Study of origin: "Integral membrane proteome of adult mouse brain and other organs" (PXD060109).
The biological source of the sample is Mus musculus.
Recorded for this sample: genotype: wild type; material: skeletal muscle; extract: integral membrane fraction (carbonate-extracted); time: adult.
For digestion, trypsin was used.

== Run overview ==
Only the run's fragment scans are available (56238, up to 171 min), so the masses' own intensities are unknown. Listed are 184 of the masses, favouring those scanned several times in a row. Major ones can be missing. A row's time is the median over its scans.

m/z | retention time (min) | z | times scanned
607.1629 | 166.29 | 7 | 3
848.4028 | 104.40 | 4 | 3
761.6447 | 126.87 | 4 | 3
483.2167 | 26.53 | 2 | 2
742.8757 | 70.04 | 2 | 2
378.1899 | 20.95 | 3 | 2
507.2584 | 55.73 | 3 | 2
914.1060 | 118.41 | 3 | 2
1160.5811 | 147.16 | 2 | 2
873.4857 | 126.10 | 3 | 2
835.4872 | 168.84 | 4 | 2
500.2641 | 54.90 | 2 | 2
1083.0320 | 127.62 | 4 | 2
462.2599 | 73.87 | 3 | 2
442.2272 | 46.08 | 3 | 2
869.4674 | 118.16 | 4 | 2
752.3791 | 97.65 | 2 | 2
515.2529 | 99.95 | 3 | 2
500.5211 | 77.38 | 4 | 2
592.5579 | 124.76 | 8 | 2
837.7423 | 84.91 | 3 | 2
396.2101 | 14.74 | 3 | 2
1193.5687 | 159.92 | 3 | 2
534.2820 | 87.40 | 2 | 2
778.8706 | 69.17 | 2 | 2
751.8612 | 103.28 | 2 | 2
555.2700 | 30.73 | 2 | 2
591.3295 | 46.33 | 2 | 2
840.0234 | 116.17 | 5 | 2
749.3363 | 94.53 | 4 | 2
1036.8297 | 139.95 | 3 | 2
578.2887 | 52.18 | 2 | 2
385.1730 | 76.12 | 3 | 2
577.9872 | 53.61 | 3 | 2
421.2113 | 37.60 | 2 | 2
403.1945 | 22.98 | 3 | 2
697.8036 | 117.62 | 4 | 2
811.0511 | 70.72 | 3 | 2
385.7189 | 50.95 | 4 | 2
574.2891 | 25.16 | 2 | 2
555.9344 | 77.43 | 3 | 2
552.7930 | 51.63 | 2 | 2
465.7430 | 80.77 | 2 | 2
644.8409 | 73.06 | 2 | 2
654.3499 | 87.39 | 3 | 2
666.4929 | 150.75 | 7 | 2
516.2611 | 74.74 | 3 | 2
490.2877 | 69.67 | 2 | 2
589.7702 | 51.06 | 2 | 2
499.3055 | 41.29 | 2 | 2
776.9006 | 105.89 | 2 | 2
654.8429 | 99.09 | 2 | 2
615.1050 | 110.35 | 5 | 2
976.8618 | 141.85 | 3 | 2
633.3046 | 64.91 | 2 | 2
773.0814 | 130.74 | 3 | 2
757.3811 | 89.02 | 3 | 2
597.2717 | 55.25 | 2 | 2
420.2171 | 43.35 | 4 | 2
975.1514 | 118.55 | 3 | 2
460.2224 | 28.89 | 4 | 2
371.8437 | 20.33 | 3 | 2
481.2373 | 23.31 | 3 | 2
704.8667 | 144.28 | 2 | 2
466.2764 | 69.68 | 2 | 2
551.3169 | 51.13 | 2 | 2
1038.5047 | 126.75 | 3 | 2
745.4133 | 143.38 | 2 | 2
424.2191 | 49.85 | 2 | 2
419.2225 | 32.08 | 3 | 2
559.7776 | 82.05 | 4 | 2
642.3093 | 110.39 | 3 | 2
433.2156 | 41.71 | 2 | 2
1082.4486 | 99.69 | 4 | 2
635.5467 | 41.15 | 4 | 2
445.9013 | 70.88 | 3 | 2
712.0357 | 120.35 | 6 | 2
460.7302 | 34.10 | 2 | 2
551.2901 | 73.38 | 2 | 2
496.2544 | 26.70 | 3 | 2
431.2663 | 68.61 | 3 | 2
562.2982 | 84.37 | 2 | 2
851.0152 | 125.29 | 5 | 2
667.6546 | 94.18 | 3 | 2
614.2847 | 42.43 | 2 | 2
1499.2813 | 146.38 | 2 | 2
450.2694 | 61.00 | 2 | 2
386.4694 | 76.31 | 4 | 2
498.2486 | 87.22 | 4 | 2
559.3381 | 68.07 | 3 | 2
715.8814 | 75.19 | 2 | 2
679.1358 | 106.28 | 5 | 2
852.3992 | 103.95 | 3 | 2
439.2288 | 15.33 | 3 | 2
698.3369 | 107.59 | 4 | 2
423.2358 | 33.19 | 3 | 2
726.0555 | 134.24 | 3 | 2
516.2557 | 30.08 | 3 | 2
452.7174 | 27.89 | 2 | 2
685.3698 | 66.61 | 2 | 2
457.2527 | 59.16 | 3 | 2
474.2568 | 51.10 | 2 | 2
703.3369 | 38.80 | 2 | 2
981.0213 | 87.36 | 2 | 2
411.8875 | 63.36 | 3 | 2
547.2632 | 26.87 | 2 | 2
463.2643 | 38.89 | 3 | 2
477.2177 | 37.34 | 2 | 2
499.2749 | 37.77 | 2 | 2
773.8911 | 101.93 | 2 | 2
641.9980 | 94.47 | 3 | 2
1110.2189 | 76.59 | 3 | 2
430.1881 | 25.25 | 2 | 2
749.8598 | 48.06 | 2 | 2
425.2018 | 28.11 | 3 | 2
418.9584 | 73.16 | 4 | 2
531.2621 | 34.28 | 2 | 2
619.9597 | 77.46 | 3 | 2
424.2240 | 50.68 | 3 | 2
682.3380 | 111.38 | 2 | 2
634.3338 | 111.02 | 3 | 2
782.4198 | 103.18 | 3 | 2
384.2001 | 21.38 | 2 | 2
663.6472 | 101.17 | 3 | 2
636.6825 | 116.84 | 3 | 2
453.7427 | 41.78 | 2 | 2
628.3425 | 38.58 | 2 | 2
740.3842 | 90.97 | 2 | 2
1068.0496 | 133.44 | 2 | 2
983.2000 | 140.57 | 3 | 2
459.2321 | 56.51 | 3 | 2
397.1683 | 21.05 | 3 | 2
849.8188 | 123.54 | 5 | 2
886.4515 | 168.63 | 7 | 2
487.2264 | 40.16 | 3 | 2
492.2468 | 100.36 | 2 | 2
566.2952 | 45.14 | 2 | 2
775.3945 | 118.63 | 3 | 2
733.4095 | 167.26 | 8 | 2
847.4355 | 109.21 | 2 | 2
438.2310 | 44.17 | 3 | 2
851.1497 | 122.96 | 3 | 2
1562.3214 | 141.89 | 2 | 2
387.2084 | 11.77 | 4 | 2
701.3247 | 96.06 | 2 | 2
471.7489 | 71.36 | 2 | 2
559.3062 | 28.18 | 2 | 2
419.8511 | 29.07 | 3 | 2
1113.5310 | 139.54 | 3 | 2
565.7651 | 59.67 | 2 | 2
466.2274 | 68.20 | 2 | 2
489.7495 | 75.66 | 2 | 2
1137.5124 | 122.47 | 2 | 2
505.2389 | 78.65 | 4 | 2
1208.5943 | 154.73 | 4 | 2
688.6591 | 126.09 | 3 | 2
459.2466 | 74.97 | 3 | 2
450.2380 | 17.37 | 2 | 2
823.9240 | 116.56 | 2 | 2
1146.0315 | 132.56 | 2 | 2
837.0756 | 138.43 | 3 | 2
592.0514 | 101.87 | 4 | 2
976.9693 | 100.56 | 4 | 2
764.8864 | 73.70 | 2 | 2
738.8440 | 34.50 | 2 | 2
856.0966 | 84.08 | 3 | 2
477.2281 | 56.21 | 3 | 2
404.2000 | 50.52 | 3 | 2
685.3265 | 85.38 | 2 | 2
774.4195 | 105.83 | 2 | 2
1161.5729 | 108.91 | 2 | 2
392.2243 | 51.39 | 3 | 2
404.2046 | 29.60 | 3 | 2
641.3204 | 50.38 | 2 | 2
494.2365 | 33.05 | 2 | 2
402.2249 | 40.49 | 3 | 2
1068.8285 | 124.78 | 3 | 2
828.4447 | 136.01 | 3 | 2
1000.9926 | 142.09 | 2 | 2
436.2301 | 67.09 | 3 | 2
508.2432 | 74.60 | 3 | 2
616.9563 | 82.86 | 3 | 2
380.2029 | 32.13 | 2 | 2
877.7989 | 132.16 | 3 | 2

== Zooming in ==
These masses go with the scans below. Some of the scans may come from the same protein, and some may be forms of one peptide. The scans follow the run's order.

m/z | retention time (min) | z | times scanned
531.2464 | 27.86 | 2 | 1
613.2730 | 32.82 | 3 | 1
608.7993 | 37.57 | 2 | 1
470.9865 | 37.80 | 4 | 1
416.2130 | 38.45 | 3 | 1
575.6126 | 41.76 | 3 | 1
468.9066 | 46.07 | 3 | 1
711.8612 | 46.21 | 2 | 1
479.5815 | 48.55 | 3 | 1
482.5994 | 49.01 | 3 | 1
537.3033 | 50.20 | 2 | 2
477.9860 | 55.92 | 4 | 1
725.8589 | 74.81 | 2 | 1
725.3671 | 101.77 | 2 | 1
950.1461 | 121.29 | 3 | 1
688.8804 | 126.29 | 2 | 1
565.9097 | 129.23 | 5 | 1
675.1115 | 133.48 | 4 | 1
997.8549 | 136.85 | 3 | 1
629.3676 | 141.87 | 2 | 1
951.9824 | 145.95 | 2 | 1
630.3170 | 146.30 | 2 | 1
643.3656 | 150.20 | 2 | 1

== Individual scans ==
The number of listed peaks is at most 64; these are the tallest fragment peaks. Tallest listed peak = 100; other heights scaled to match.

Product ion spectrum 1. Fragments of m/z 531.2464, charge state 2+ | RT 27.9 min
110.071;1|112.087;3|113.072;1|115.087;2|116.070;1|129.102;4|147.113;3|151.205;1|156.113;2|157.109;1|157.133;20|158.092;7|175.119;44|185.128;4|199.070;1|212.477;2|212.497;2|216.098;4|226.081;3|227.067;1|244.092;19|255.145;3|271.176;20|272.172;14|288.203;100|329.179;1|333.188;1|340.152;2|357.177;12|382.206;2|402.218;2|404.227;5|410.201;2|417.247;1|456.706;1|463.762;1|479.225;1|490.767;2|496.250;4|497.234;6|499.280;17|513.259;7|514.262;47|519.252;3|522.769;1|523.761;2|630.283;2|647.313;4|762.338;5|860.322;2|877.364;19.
Hits:
* ALDDQDAGTR: very strong, 99%
Protein: Mitochondrial dynamics protein MID49 (Mief2, Q5NCS9)
What each peak is: 112.087: imm R-NH3, 157.109: y1-H2O, 157.133: a2, 158.092: y1-NH3, 175.119: y1, 185.128: b2, 244.092: int(DAG), 333.188: y3, 404.227: y4, 519.252: y5, 630.283: y6-NH3, 647.313: y6, 762.338: y7, 877.364: y8

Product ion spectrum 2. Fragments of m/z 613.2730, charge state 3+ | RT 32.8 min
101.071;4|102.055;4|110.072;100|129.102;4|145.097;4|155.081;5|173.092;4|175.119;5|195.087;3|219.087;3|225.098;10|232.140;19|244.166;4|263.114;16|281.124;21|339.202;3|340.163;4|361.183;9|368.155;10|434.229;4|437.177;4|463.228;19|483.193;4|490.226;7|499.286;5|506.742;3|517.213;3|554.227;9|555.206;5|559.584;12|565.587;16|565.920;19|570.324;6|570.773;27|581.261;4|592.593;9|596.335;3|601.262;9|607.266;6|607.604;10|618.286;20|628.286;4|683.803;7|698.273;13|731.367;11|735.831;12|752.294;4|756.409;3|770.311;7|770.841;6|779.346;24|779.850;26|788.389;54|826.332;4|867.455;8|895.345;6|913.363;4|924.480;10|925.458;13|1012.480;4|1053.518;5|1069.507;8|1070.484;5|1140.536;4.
Hits:
* (+42.01)-THSSQDAGSHGIQEEGR: very strong, 99%
Protein: Leucine-rich single-pass membrane protein 1 (Lsmem1, Q3UQS2)
What each peak is: 101.071: imm Q, 102.055: imm E, 110.072: imm H, 175.119: y1, 195.087: int(HG), 225.098: int(HS), 232.140: y2, 263.114: b2-H2O, 281.124: b2, 340.163: a3, 361.183: y3, 368.155: b3, 437.177: b4-H2O, 463.228: y8 2+, 490.226: y4, 506.742: y9 2+, 554.227: b11 2+, 565.587: y16 3+, 565.920: y16 3+ isotope, 570.773: y11 2+, 601.262: y5-NH3, 607.266: parent-H2O 3+, 607.604: parent-H2O 3+ isotope, 618.286: y5, 628.286: y12 2+, 683.803: y13-NH3 2+, 698.273: b6, 731.367: y6, 735.831: y14 2+, 770.841: y15-NH3 2+, 779.346: y15 2+, 779.850: y15 2+ isotope, 788.389: y7, 826.332: b8, 895.345: b9-H2O, 913.363: b9, 1012.480: y9, 1069.507: y10, 1140.536: y11
Looks chimeric with: ATEGPEAAGPTPK, 2+, precursor 613.31. Ions: 173.092: b2, 244.166: y2, 499.286: y5, 570.324: y6, 867.455: y9, 924.480: y10, 1053.518: y11

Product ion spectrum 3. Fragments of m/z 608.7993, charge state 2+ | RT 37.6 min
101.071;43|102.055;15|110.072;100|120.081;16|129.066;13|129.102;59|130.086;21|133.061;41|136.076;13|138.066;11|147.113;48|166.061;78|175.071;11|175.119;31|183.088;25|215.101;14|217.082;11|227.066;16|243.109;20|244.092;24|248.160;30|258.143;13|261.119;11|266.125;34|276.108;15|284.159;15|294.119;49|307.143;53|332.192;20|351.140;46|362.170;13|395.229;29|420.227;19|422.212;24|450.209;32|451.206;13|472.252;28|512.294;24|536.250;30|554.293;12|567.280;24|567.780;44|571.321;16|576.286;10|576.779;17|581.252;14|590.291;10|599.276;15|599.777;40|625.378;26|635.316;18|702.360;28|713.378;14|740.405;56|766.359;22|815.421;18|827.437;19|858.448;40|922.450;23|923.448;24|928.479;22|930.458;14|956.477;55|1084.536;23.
Hits:
* RLNQLDSEQN: very strong, 99%
Protein: Leucine-rich single-pass membrane protein 1 (Lsmem1, Q3UQS2)
What each peak is: 101.071: imm Q, 102.055: imm E, 133.061: y1, 243.109: y2-H2O, 244.092: y2-NH3, 261.119: y2, 512.294: b4, 625.378: b5, 740.405: b6, 827.437: b7, 928.479: a8, 956.477: b8, 1084.536: b9

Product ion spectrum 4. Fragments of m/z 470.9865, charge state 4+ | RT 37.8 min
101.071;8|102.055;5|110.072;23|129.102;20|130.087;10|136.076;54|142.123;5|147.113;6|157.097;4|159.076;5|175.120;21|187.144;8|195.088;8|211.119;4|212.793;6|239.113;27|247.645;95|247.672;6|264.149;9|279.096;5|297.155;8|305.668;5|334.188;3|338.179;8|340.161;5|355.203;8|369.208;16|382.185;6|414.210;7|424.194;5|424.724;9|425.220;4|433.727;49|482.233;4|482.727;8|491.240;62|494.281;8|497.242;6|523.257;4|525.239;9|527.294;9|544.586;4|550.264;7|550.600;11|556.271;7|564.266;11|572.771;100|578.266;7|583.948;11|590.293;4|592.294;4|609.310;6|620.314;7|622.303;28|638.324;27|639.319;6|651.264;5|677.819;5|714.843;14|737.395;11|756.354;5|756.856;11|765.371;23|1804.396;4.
Hits:
* ITHTGQVYDEKDYRR: very strong, 99%
Protein: NADH dehydrogenase [ubiquinone] iron-sulfur protein 6, mitochondrial (Ndufs6, P52503)
What each peak is: 101.071: imm Q, 102.055: imm E, 110.072: imm H, 136.076: imm Y, 159.076: int(TG), 175.120: y1, 187.144: a2, 211.119: int(TH-CO), 239.113: int(TH), 247.645: y3 2+, 279.096: int(YD), 334.188: b3-H2O, 340.161: int(THT), 382.185: y8 3+, 424.194: int(HTGQ), 424.724: y6-H2O 2+, 425.220: y6-NH3 2+, 433.727: y6 2+, 482.233: y7-H2O 2+, 482.727: y7-NH3 2+, 491.240: y7 2+, 494.281: y3, 556.271: y13 3+, 564.266: y8-NH3 2+, 572.771: b10 2+, 609.310: y4, 620.314: b6-H2O, 622.303: y9 2+, 638.324: b6, 677.819: y10-NH3 2+, 714.843: y11 2+, 737.395: b7, 756.354: y12-H2O 2+, 756.856: y12-NH3 2+, 765.371: y12 2+

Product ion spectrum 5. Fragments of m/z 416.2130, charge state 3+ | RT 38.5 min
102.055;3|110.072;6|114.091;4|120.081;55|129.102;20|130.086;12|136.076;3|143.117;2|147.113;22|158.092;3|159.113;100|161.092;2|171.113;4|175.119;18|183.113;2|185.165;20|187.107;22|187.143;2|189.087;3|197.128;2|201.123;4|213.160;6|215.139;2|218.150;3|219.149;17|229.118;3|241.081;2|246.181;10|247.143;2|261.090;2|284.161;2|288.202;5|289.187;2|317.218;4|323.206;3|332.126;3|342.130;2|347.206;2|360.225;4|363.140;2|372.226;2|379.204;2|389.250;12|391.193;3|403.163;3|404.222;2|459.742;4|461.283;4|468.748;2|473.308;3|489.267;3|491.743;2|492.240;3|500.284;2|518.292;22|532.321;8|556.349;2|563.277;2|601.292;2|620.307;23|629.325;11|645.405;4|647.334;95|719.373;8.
Hits:
* FVENHM(+15.99)GVAVK: very strong, 99%
Protein: Adenylosuccinate synthetase isozyme 1 (Adss1, P28650)
What each peak is: 102.055: imm E, 110.072: imm H, 120.081: imm F, 129.102: y1-H2O, 130.086: y1-NH3, 147.113: y1, 159.113: y3 2+, 219.149: a2, 246.181: y2, 247.143: b2, 317.218: y3, 347.206: y7-CH4SO 2+, 379.204: y7 2+, 473.308: y5, 491.743: y9-H2O 2+, 556.349: y6-CH4SO

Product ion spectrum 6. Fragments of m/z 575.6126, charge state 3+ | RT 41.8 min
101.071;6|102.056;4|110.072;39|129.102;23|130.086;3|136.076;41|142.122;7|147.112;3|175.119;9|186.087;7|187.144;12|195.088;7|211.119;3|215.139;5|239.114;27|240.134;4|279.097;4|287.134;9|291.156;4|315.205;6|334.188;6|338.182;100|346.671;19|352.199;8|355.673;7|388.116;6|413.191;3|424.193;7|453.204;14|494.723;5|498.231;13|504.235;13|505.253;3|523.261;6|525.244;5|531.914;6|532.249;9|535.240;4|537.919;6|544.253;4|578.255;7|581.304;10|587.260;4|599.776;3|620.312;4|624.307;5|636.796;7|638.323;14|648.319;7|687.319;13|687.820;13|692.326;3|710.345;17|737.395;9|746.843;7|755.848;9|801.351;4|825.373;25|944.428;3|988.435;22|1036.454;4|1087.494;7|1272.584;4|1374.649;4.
Against scan 4, the neutral mass is about 156.10 Da lighter. Shared peaks include that scan's b6, b7 and y1. Shifted by that mass, divided by the ion's charge: that scan's y3 to 338.182 (y2 here), y4 to 453.204 (y3 here), y6 2+ to 355.673 (y5 2+ here), y7 2+ to 413.191 (y6 2+ here), y9 2+ to 544.253 (y8 2+ here).
Hits:
* ITHTGQVYDEKDYR: very strong, 99%
Protein: NADH dehydrogenase [ubiquinone] iron-sulfur protein 6, mitochondrial (Ndufs6, P52503)
What each peak is: 101.071: imm Q, 102.056: imm E, 110.072: imm H, 136.076: imm Y, 175.119: y1, 186.087: int(GQ), 187.144: a2, 211.119: int(TH-CO), 215.139: b2, 239.114: int(TH), 279.097: int(YD), 287.134: int(TGQ), 291.156: y4 2+, 334.188: b3-H2O, 338.182: y2, 346.671: y5-H2O 2+, 352.199: b3, 355.673: y5 2+, 413.191: y6 2+, 424.193: int(HTGQ), 453.204: y3, 494.723: y7 2+, 504.235: y12 3+, 537.919: y13 3+, 544.253: y8 2+, 581.304: y4, 599.776: y9-NH3 2+, 620.312: b6-H2O, 636.796: y10 2+, 638.323: b6, 687.319: y11 2+, 687.820: y11 2+ isotope, 692.326: y5-H2O, 710.345: y5, 737.395: b7, 746.843: y12-H2O 2+, 755.848: y12 2+, 825.373: y6, 988.435: y7, 1087.494: y8, 1272.584: y10

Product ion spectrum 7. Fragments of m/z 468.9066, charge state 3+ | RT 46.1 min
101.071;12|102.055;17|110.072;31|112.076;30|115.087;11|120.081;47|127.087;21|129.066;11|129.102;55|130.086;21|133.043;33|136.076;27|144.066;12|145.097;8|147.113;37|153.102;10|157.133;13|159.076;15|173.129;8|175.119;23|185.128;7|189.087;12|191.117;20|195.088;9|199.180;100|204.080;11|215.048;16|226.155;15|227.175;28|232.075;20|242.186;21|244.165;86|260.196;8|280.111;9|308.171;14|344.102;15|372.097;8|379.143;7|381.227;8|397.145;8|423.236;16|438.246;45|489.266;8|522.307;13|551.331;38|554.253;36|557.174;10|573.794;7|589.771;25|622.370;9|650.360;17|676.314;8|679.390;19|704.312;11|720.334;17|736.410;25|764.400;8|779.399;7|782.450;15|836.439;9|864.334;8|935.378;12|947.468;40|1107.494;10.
Hits:
* IIAC(+57.02)D(-18.01)GGGGALGHPK: strong, 85%
Protein: NADH dehydrogenase [ubiquinone] iron-sulfur protein 6, mitochondrial (Ndufs6, P52503)
What each peak is: 101.071: int(GA-CO), 110.072: imm H, 129.066: int(GA), 129.102: y1-H2O, 130.086: y1-NH3, 133.043: imm C(cam), 147.113: y1, 157.133: int(IA-CO), 185.128: int(IA), 191.117: y3 2+, 195.088: int(GH), 199.180: a2, 204.080: int(AC(+57.02)-CO), 226.155: y2-H2O, 227.175: b2, 232.075: int(AC(+57.02)), 244.165: y2, 308.171: int(LGH), 372.097: int(C(+57.02)D(-18.01)GG), 381.227: y3, 438.246: y4, 551.331: y5, 554.253: y12 2+, 589.771: y13 2+, 622.370: y6, 679.390: y7, 736.410: y8, 947.468: y11, 1107.494: y12

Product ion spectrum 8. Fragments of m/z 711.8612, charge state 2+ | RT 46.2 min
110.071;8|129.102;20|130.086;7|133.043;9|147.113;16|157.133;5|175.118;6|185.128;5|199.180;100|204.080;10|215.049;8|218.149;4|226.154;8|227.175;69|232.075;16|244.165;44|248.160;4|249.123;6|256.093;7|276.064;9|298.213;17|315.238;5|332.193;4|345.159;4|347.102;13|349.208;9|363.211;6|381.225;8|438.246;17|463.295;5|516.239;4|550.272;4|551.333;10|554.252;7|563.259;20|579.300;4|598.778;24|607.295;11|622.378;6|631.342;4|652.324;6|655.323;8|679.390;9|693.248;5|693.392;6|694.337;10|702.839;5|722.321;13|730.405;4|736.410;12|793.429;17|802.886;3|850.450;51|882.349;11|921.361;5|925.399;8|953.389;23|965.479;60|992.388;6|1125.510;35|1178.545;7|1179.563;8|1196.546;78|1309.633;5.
Relative to scan 7, the neutral mass is about 18.01 Da heavier. Shared peaks include that scan's b2, y1, y2, y3, y4, y5, y7 and y8. Moved by the same mass, divided by the ion's charge: that scan's y11 to 965.479, y12 to 1125.510, y12 2+ to 563.259, y13 2+ to 598.778.
Hits:
* IIAC(+57.02)DGGGGALGHPK: very strong, 99%
Protein: NADH dehydrogenase [ubiquinone] iron-sulfur protein 6, mitochondrial (Ndufs6, P52503)
What each peak is: 110.071: imm H, 129.102: y1-H2O, 130.086: y1-NH3, 133.043: imm C(cam), 147.113: y1, 157.133: int(IA-CO), 185.128: int(IA), 199.180: a2, 204.080: int(AC(+57.02)-CO), 226.154: y2-H2O, 227.175: b2, 232.075: int(AC(+57.02)), 244.165: y2, 276.064: int(C(+57.02)D), 298.213: b3, 345.159: int(IAC(+57.02)), 347.102: int(AC(+57.02)D), 363.211: y3-H2O, 381.225: y3, 438.246: y4, 551.333: y5, 554.252: y12-H2O 2+, 563.259: y12 2+, 598.778: y13 2+, 655.323: y14 2+, 679.390: y7, 736.410: y8, 793.429: y9, 850.450: y10, 965.479: y11, 1125.510: y12, 1178.545: y13-H2O, 1179.563: b13, 1196.546: y13, 1309.633: y14

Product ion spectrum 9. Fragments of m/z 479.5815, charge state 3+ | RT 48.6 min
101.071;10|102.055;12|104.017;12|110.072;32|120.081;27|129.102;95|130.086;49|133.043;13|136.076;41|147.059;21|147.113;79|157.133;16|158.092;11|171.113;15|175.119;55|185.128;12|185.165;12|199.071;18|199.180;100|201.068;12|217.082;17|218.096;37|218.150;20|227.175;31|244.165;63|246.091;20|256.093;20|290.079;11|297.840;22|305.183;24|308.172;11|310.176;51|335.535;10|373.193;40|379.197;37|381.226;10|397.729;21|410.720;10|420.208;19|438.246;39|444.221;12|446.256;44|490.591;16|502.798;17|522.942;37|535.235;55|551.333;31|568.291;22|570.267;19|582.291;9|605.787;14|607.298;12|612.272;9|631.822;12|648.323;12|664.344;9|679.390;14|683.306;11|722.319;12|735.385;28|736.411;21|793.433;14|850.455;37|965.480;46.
Against scan 8, this peptide measures about 14.01 Da heavier. Shared peaks include that scan's y3, y4, y5, y7, y8, y9, y10 and y11. Shifted by that mass, divided by the ion's charge: that scan's y12 2+ to 570.267, y13 2+ to 605.787.
Hits:
* IIAC(+71.04)DGGGGALGHPK: strong, 90%
Protein: NADH dehydrogenase [ubiquinone] iron-sulfur protein 6, mitochondrial (Ndufs6, P52503)
What each peak is: 110.072: imm H, 129.102: y1-H2O, 130.086: y1-NH3, 147.113: y1, 199.180: a2, 227.175: b2, 244.165: y2, 308.172: int(LGH), 381.226: y3, 438.246: y4, 551.333: y5, 570.267: y12 2+, 605.787: y13 2+, 679.390: y7, 736.411: y8, 793.433: y9, 850.455: y10, 965.480: y11

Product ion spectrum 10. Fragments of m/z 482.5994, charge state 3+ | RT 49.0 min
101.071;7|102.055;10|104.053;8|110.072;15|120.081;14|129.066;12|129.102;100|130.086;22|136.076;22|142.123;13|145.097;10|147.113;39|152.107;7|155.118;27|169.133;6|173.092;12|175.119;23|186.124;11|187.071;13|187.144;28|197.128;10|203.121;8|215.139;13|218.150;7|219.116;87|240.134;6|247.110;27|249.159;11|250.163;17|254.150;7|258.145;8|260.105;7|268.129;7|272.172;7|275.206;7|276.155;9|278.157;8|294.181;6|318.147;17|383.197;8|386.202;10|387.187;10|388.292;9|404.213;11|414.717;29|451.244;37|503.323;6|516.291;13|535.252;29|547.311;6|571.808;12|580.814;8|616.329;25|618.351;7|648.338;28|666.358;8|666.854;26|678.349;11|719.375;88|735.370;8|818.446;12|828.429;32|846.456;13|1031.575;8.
Hits:
* LTAEGKDIDDLKK: very strong, 99%
Protein: Leucine-rich single-pass membrane protein 1 (Lsmem1, Q3UQS2)
What each peak is: 102.055: imm E, 129.102: y1-H2O, 130.086: y1-NH3, 147.113: y1, 187.144: a2, 197.128: b2-H2O, 215.139: b2, 275.206: y2, 386.202: int(AEGK), 388.292: y3, 503.323: y4, 516.291: y9 2+, 571.808: y10-H2O 2+, 580.814: y10 2+, 616.329: y11 2+, 618.351: y5, 666.854: y12 2+, 846.456: y7, 1031.575: y9

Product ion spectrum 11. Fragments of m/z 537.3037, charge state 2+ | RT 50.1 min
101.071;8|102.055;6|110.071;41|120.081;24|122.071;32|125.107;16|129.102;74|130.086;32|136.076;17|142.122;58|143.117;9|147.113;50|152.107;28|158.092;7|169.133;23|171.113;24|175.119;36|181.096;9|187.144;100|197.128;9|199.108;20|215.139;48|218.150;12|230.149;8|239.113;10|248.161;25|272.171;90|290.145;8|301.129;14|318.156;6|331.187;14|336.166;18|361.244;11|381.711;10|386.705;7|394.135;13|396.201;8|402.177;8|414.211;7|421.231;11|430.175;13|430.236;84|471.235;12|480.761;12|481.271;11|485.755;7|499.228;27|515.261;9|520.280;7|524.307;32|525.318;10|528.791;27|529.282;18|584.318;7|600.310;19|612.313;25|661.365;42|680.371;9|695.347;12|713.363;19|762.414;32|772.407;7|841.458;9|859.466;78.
Hits: no confident match

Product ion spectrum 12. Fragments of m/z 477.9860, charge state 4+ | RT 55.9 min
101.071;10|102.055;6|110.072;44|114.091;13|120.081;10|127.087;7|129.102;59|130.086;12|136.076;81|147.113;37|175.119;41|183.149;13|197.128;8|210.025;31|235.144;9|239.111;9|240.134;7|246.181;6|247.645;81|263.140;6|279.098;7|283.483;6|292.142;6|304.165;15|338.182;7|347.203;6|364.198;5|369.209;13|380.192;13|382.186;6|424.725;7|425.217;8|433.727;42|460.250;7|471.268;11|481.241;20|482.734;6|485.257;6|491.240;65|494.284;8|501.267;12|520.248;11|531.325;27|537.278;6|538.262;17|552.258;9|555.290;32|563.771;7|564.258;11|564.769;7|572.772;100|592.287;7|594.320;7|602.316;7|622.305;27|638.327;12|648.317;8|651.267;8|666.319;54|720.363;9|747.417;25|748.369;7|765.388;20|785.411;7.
Compared with scan 4, the neutral mass is about 28.00 Da heavier. Recurring here: that scan's y1, y3, y3 2+, y6 2+, y7 2+, y8 3+ and y9 2+. Moved by the same mass: that scan's b6 to 666.319, b7 to 765.388.
Hits:
* (+27.99)-ITHTGQVYDEKDYRR: moderate, 75%
* IT(+27.99)HTGQVYDEKDYRR: very weak, 10%
Protein: NADH dehydrogenase [ubiquinone] iron-sulfur protein 6, mitochondrial (Ndufs6, P52503)
What each peak is (top candidate): 101.071: imm Q, 102.055: imm E, 110.072: imm H, 114.091: a1, 136.076: imm Y, 175.119: y1, 235.144: int(VY-CO), 247.645: y3 2+, 263.140: int(VY), 279.098: int(YD), 369.209: y5 2+, 380.192: b3, 382.186: y8 3+, 424.725: y6-H2O 2+, 425.217: y6-NH3 2+, 433.727: y6 2+, 481.241: b4, 491.240: y7 2+, 494.284: y3, 520.248: b5-H2O, 538.262: b5, 563.771: y8-H2O 2+, 564.258: y8-NH3 2+, 572.772: y8 2+, 592.287: y4-NH3, 622.305: y9 2+, 638.327: a6, 666.319: b6, 748.369: b7-NH3, 765.388: b7

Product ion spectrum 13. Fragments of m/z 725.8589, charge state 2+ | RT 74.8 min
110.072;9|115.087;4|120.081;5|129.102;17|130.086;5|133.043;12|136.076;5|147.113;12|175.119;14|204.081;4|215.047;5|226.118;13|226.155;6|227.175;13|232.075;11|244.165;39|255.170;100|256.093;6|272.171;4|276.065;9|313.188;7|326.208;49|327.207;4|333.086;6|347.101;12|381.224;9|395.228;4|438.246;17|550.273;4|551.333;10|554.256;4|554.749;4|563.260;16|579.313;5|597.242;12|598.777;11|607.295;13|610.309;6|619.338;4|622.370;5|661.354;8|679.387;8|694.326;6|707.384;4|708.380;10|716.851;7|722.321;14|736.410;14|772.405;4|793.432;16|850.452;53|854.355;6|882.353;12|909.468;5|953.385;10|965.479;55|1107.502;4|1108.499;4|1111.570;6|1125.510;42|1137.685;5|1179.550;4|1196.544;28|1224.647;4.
Relative to scan 8, this peptide measures about 28.00 Da heavier. Shared peaks include scan 8's y8, y9, y10, y11, y12, y12 2+, y13 and y13 2+. Shifted by that mass: scan 8's b2 to 255.170, b3 to 326.208.
Hits:
* (+27.99)-IIAC(+57.02)DGGGGALGHPK: strong, 90%
Protein: NADH dehydrogenase [ubiquinone] iron-sulfur protein 6, mitochondrial (Ndufs6, P52503)
What each peak is: 110.072: imm H, 129.102: y1-H2O, 130.086: y1-NH3, 133.043: imm C(cam), 147.113: y1, 204.081: int(AC(+57.02)-CO), 226.155: y2-H2O, 227.175: a2, 232.075: int(AC(+57.02)), 244.165: y2, 255.170: b2, 276.065: int(C(+57.02)D), 326.208: b3, 333.086: int(C(+57.02)DG), 347.101: int(AC(+57.02)D), 381.224: y3, 438.246: y4, 551.333: y5, 554.256: y12-H2O 2+, 554.749: y12-NH3 2+, 563.260: y12 2+, 598.777: y13 2+, 622.370: y6, 679.387: y7, 716.851: parent-H2O 2+, 736.410: y8, 793.432: y9, 850.452: y10, 965.479: y11, 1107.502: y12-H2O, 1108.499: y12-H2O isotope, 1125.510: y12, 1196.544: y13

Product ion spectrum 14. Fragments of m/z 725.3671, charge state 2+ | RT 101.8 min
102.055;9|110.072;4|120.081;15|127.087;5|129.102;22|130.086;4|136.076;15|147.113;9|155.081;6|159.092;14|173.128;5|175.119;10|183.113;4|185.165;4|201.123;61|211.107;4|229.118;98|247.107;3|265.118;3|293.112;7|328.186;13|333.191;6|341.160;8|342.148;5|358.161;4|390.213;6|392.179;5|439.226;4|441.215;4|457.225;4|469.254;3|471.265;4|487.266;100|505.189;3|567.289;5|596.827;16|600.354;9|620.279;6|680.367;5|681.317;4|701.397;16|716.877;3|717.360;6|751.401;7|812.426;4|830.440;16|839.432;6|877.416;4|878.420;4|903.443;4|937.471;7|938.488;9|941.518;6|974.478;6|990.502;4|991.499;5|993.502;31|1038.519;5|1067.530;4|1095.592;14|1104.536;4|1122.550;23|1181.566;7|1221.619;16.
Hits:
* VEVEYETLPGWK: very strong, 99%
Protein: Adenylosuccinate synthetase isozyme 1 (Adss1, P28650)
What each peak is: 102.055: imm E, 127.087: int(PG-CO), 129.102: y1-H2O, 130.086: y1-NH3, 136.076: imm Y, 147.113: y1, 155.081: int(PG), 159.092: imm W, 201.123: a2, 211.107: b2-H2O, 229.118: b2, 265.118: int(EY-CO), 293.112: int(EY), 328.186: b3, 333.191: y2, 341.160: int(PGW), 358.161: int(EVE), 390.213: y3, 392.179: int(VEY), 457.225: b4, 469.254: y4-H2O, 487.266: y4, 600.354: y5, 701.397: y6, 812.426: y7-H2O, 830.440: y7, 993.502: y8, 1104.536: y9-H2O, 1122.550: y9, 1221.619: y10

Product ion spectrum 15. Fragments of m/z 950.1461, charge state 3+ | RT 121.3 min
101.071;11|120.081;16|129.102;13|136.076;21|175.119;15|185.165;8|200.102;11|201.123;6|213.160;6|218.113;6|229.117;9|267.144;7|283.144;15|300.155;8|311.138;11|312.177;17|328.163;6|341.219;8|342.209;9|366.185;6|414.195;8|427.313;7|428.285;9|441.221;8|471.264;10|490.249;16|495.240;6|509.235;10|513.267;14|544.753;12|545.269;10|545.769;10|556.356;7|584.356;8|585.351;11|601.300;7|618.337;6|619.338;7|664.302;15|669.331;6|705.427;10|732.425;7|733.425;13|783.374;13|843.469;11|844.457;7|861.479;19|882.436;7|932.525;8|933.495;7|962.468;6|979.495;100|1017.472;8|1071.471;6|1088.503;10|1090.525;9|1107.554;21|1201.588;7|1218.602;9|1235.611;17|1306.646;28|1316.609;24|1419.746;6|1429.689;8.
Hits:
* (+27.99)-QKEVNENFAIDLIAQQPVNEVEHR: strong, 90%
Protein: NADH dehydrogenase [ubiquinone] iron-sulfur protein 6, mitochondrial (Ndufs6, P52503)
What each peak is: 101.071: imm Q, 120.081: imm F, 175.119: y1, 200.102: int(AQ), 201.123: int(EV-CO), 229.117: int(EV), 267.144: b2-H2O, 300.155: int(AID), 312.177: y2, 328.163: int(AQQ), 414.195: b3, 441.221: y3, 490.249: y8 2+, 509.235: b8 2+, 513.267: b4, 544.753: b9 2+, 545.269: y9-H2O 2+, 545.769: y9-NH3 2+, 601.300: b10 2+, 669.331: y5, 783.374: y6, 882.436: y7, 962.468: y8-NH3, 979.495: y8, 1017.472: b8, 1071.471: b9-NH3, 1088.503: b9, 1090.525: y9-NH3, 1107.554: y9, 1201.588: b10, 1218.602: y10-NH3, 1235.611: y10, 1306.646: y11, 1316.609: b11, 1419.746: y12, 1429.689: b12

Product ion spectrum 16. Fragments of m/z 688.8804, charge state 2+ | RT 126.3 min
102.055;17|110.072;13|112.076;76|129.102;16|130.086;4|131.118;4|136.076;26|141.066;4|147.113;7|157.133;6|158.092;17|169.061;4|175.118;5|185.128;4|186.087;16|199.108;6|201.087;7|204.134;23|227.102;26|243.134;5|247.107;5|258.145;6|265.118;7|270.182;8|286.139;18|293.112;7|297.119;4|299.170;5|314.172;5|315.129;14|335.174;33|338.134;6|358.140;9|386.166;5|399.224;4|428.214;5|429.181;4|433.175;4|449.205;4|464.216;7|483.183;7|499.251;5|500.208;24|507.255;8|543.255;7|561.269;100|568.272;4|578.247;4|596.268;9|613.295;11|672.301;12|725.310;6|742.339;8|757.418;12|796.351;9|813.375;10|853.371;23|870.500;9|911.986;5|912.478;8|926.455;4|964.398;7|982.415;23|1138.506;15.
Hits: unassigned

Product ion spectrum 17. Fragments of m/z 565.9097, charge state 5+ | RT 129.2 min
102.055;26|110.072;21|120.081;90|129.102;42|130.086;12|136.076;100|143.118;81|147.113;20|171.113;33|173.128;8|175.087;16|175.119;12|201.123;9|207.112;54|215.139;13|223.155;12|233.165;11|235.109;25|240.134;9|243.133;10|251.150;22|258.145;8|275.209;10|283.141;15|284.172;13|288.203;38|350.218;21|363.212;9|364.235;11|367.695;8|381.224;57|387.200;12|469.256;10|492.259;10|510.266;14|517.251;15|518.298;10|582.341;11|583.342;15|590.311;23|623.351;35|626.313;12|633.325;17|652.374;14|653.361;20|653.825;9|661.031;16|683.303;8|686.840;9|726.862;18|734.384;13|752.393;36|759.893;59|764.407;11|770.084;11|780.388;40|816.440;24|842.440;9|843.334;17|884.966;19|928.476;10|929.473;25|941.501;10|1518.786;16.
Hits:
* AVSFIGNGVVIHLPGLFEEAEKNEKK: strong, 90%
Protein: Adenylosuccinate synthetase isozyme 1 (Adss1, P28650)
What each peak is: 102.055: imm E, 110.072: imm H, 120.081: imm F, 129.102: y1-H2O, 130.086: y1-NH3, 143.118: a2, 147.113: y1, 171.113: b2, 240.134: b3-H2O, 258.145: b3, 275.209: y2, 350.218: int(VIH), 364.235: int(IHL), 387.200: b4-H2O, 518.298: b5, 590.311: y15 3+, 626.313: y10 2+, 661.031: y17 3+, 759.893: y13 2+, 770.084: b22 3+, 816.440: y14 2+, 884.966: y15 2+, 941.501: y16 2+, 1518.786: y13

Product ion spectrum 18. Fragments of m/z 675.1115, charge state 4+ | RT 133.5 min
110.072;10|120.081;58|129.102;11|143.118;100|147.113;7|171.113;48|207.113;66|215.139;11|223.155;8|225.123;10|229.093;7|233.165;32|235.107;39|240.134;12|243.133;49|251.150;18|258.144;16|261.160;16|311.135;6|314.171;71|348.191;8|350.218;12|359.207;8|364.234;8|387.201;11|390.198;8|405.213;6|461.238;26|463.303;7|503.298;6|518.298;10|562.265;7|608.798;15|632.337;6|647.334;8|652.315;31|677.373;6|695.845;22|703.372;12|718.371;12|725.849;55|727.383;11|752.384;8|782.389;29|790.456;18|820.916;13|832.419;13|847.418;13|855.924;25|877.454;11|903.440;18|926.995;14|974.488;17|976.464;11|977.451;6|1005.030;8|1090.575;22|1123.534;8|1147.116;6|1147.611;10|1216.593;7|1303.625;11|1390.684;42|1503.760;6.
Compared with scan 17, this peptide measures about 128.10 Da lighter. Shared peaks include that scan's b2, b3, b5 and y1. Moved by the same mass, divided by the ion's charge: scan 17's y10 2+ to 562.265 (y9 2+ here), y13 to 1390.684 (y12 here), y13 2+ to 695.845 (y12 2+ here), y14 2+ to 752.384 (y13 2+ here), y15 2+ to 820.916 (y14 2+ here).
Hits:
* AVSFIGNGVVIHLPGLFEEAEKNEK: very strong, 99%
Protein: Adenylosuccinate synthetase isozyme 1 (Adss1, P28650)
What each peak is: 110.072: imm H, 120.081: imm F, 129.102: y1-H2O, 143.118: a2, 147.113: y1, 171.113: b2, 207.113: int(SF-CO), 223.155: int(IH-CO), 229.093: int(GNG), 233.165: int(FI-CO), 235.107: int(SF), 251.150: int(IH), 258.144: b3, 261.160: int(FI), 348.191: int(SFI), 350.218: int(VIH), 364.234: int(IHL), 387.201: b4-H2O, 390.198: y3, 405.213: b4, 463.303: int(VIHL), 518.298: b5, 562.265: y9 2+, 647.334: y5, 695.845: y12 2+, 718.371: y6, 727.383: y20 3+, 752.384: y13 2+, 820.916: y14 2+, 847.418: y7, 877.454: y15 2+, 926.995: y16 2+, 976.464: y8, 1005.030: y18 2+, 1090.575: b21 2+, 1123.534: y9, 1147.116: y21 2+, 1147.611: y21 2+ isotope, 1390.684: y12, 1503.760: y13

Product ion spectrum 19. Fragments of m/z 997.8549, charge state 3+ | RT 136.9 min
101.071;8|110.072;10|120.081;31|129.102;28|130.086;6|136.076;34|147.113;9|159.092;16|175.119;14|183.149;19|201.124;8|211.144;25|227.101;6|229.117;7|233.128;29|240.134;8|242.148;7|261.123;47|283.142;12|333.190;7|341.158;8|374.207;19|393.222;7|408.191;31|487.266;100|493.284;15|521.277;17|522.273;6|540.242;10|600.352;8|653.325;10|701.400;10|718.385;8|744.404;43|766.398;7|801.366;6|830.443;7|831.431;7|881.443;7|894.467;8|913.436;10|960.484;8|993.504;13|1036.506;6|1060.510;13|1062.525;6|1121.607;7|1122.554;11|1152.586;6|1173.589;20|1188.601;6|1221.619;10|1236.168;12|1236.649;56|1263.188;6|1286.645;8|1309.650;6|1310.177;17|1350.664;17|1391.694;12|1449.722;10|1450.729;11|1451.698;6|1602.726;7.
Against scan 14, this peptide measures about 1541.82 Da heavier. Recurring here: scan 14's y2, y4, y5, y6, y7, y8, y9 and y10.
Hits:
* IPYFPANQEILQKVEVEYETLPGWK: very strong, 99%
Protein: Adenylosuccinate synthetase isozyme 1 (Adss1, P28650)
What each peak is: 101.071: imm Q, 120.081: imm F, 129.102: y1-H2O, 130.086: y1-NH3, 136.076: imm Y, 147.113: y1, 159.092: imm W, 183.149: a2, 201.124: int(VE-CO), 211.144: b2, 229.117: int(VE), 233.128: int(PY-CO), 242.148: int(LQ), 261.123: int(PY), 283.142: int(PAN), 333.190: y2, 341.158: int(PGW), 374.207: b3, 408.191: int(PYF), 487.266: y4, 493.284: a4, 521.277: b4, 540.242: int(PANQE), 600.352: y5, 653.325: int(PANQEI), 701.400: y6, 830.443: y7, 993.504: y8, 1060.510: b9, 1122.554: y9, 1173.589: b10, 1221.619: y10, 1350.664: y11, 1449.722: y12, 1450.729: y12 isotope

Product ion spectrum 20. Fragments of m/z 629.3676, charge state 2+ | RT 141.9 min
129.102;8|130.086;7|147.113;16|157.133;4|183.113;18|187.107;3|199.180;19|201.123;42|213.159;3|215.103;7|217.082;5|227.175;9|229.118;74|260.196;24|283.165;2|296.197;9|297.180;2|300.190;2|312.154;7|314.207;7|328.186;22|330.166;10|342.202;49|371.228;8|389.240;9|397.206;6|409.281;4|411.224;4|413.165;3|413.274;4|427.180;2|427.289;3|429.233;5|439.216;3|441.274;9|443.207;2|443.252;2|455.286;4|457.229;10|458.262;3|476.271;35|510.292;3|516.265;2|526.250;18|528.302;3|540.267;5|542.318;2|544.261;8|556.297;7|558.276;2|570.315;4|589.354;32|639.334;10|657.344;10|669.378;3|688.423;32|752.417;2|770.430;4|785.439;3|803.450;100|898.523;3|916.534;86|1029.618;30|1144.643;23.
Hits:
* LDILDVLSEIK: very strong, 99%
Protein: Adenylosuccinate synthetase isozyme 1 (Adss1, P28650)
What each peak is: 129.102: y1-H2O, 130.086: y1-NH3, 147.113: y1, 187.107: int(DV-CO), 199.180: int(IL-CO), 201.123: a2, 213.159: int(VL), 215.103: int(DV), 217.082: int(SE), 227.175: int(IL), 229.118: b2, 260.196: y2, 300.190: int(VLS), 312.154: int(LSE-H2O), 314.207: a3, 328.186: int(LDV), 330.166: int(LSE), 342.202: b3, 371.228: y3-H2O, 389.240: y3, 427.289: a4, 429.233: int(VLSE), 441.274: int(ILDV), 443.252: int(LSEI), 455.286: b4, 457.229: int(DILD), 458.262: y4-H2O, 476.271: y4, 542.318: a5, 570.315: b5, 589.354: y5, 669.378: b6, 688.423: y6, 785.439: y7-H2O, 803.450: y7, 898.523: y8-H2O, 916.534: y8, 1029.618: y9, 1144.643: y10

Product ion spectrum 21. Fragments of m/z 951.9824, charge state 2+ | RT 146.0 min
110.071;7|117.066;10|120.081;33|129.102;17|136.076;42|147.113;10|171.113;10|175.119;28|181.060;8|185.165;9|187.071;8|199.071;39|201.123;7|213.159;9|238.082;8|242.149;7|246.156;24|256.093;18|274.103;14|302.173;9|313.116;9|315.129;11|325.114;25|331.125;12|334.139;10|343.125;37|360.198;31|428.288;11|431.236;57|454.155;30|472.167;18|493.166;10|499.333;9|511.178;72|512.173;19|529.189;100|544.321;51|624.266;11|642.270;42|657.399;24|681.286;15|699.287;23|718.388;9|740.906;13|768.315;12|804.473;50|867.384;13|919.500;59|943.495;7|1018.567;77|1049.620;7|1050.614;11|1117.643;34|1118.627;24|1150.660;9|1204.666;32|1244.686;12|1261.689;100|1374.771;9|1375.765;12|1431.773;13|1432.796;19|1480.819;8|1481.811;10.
Hits:
* (-17.03)-QSGSEGLGSVVDFLLANAR: very strong, 99%
Protein: Mitochondrial dynamics protein MID49 (Mief2, Q5NCS9)
What each peak is: 120.081: imm F, 171.113: int(GL), 175.119: y1, 181.060: b2-H2O, 187.071: int(EG), 199.071: b2, 238.082: b3-H2O, 246.156: y2, 256.093: b3, 274.103: int(GSE), 315.129: a4, 325.114: b4-H2O, 331.125: int(GSEG), 343.125: b4, 360.198: y3, 431.236: y4, 454.155: b5-H2O, 472.167: b5, 511.178: b6-H2O, 529.189: b6, 544.321: y5, 624.266: b7-H2O, 642.270: b7, 657.399: y6, 681.286: b8-H2O, 699.287: b8, 768.315: b9-H2O, 804.473: y7, 867.384: b10-H2O, 919.500: y8, 1018.567: y9, 1117.643: y10, 1204.666: y11, 1261.689: y12, 1374.771: y13, 1375.765: y13 isotope

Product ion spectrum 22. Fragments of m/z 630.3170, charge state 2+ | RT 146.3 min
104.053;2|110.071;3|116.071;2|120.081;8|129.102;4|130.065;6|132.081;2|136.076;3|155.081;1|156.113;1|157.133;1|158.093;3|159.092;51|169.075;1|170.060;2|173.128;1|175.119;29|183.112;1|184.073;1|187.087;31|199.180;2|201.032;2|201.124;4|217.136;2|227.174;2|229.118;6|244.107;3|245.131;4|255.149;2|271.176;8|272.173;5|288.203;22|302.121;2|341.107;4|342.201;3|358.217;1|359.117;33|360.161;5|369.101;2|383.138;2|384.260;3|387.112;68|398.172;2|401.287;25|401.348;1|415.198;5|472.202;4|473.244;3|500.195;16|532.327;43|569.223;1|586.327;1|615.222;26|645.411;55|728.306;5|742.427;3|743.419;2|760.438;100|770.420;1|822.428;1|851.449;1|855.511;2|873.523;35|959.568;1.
Hits:
* C(+39.99)GWLDLMILR: moderate, 75%
Protein: Adenylosuccinate synthetase isozyme 1 (Adss1, P28650), if the peptide is right
What each peak is: 104.053: imm M, 158.093: y1-NH3, 159.092: imm W, 175.119: y1, 199.180: int(IL-CO), 201.032: b2, 201.124: int(LD-CO), 217.136: int(LM-CO), 227.174: int(IL), 229.118: int(LD), 244.107: int(GW), 245.131: int(LM), 271.176: y2-NH3, 288.203: y2, 342.201: int(LDL), 358.217: int(LMI), 359.117: a3, 360.161: int(DLM), 369.101: b3-H2O, 384.260: y3-NH3, 387.112: b3, 401.287: y3, 415.198: int(WLD), 472.202: a4, 473.244: int(LDLM), 500.195: b4, 532.327: y4, 615.222: b5, 645.411: y5, 728.306: b6, 742.427: y6-H2O, 760.438: y6, 855.511: y7-H2O, 873.523: y7

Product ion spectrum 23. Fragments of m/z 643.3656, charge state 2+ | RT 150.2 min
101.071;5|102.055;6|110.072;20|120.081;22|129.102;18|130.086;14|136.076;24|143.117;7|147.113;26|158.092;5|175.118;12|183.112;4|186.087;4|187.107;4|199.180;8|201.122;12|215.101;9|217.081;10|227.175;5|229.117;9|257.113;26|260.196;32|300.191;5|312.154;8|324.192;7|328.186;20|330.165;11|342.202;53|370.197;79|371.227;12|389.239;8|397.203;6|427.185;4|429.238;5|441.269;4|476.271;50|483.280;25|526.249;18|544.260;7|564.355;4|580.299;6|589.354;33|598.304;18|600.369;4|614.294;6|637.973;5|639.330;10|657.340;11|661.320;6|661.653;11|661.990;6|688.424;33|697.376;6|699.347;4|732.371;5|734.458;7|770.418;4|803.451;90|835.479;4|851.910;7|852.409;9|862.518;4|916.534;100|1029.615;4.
Compared with scan 20, the neutral mass is about 28.00 Da heavier. Shared peaks include scan 20's y2, y3, y4, y5, y6, y7, y8 and y9. Moved by the same mass: scan 20's b2 to 257.113, b3 to 370.197, b4 to 483.280, b5 to 598.304, b6 to 697.376.
Hits:
* (+27.99)-LDILDVLSEIK: strong, 90%
Protein: Adenylosuccinate synthetase isozyme 1 (Adss1, P28650)
What each peak is: 102.055: imm E, 129.102: y1-H2O, 130.086: y1-NH3, 147.113: y1, 183.112: int(LS-H2O), 187.107: int(DV-CO), 199.180: int(IL-CO), 201.122: int(LS), 215.101: int(DV), 217.081: int(SE), 227.175: int(IL), 229.117: a2, 257.113: b2, 260.196: y2, 300.191: int(VLS), 312.154: int(LSE-H2O), 328.186: int(LDV), 330.165: int(LSE), 342.202: a3, 370.197: b3, 371.227: y3-H2O, 389.239: y3, 441.269: int(ILDV), 476.271: y4, 483.280: b4, 580.299: b5-H2O, 589.354: y5, 598.304: b5, 688.424: y6, 697.376: b6, 803.451: y7, 916.534: y8, 1029.615: y9

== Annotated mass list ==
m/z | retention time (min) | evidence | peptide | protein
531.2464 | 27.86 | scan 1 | ALDDQDAGTR | Mief2
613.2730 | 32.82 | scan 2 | (+42.01)-THSSQDAGSHGIQEEGR | Lsmem1
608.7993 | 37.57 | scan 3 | RLNQLDSEQN | Lsmem1
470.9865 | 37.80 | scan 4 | ITHTGQVYDEKDYRR | Ndufs6
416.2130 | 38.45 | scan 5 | FVENHM(+15.99)GVAVK | Adss1
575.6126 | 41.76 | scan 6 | ITHTGQVYDEKDYR | Ndufs6
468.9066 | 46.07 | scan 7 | IIAC(+57.02)D(-18.01)GGGGALGHPK | Ndufs6
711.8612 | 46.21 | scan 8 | IIAC(+57.02)DGGGGALGHPK | Ndufs6
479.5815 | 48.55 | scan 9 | IIAC(+71.04)DGGGGALGHPK | Ndufs6
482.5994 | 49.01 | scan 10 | LTAEGKDIDDLKK | Lsmem1
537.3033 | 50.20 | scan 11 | no label | -
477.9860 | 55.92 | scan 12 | (+27.99)-ITHTGQVYDEKDYRR (site uncertain) | Ndufs6
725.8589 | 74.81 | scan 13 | (+27.99)-IIAC(+57.02)DGGGGALGHPK | Ndufs6
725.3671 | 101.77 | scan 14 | VEVEYETLPGWK | Adss1
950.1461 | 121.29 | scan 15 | (+27.99)-QKEVNENFAIDLIAQQPVNEVEHR | Ndufs6
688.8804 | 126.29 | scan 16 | no label | -
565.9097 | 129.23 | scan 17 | AVSFIGNGVVIHLPGLFEEAEKNEKK | Adss1
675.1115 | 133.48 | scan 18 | AVSFIGNGVVIHLPGLFEEAEKNEK | Adss1
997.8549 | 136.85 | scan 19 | IPYFPANQEILQKVEVEYETLPGWK | Adss1
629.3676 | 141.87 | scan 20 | LDILDVLSEIK | Adss1
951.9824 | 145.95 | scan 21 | (-17.03)-QSGSEGLGSVVDFLLANAR | Mief2
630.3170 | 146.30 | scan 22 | C(+39.99)GWLDLMILR (uncertain) | Adss1, if the peptide is right
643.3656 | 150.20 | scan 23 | (+27.99)-LDILDVLSEIK | Adss1

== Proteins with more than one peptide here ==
- Scans 1 and 21: 2 peptides of Mitochondrial dynamics protein MID49 (Mief2, Q5NCS9). These scans cover residues 11-29 and 344-353 of its 454 residues.
- Scans 2, 3 and 10: 3 peptides of Leucine-rich single-pass membrane protein 1 (Lsmem1, Q3UQS2). These scans cover residues 2-18, 99-111 and 119-128 of its 128 residues.
- Scans 4, 6, 7, 8, 9, 12, 13 and 15: 4 peptides of NADH dehydrogenase [ubiquinone] iron-sulfur protein 6, mitochondrial (Ndufs6, P52503). These scans cover residues 31-45 and 52-90 of its 116 residues.
- Scans 5, 14, 17, 18, 19, 20 and 23: 6 peptides of Adenylosuccinate synthetase isozyme 1 (Adss1, P28650). These scans cover residues 94-119, 364-374, 386-410 and 432-442 of its 457 residues. Scan 22 may belong here too.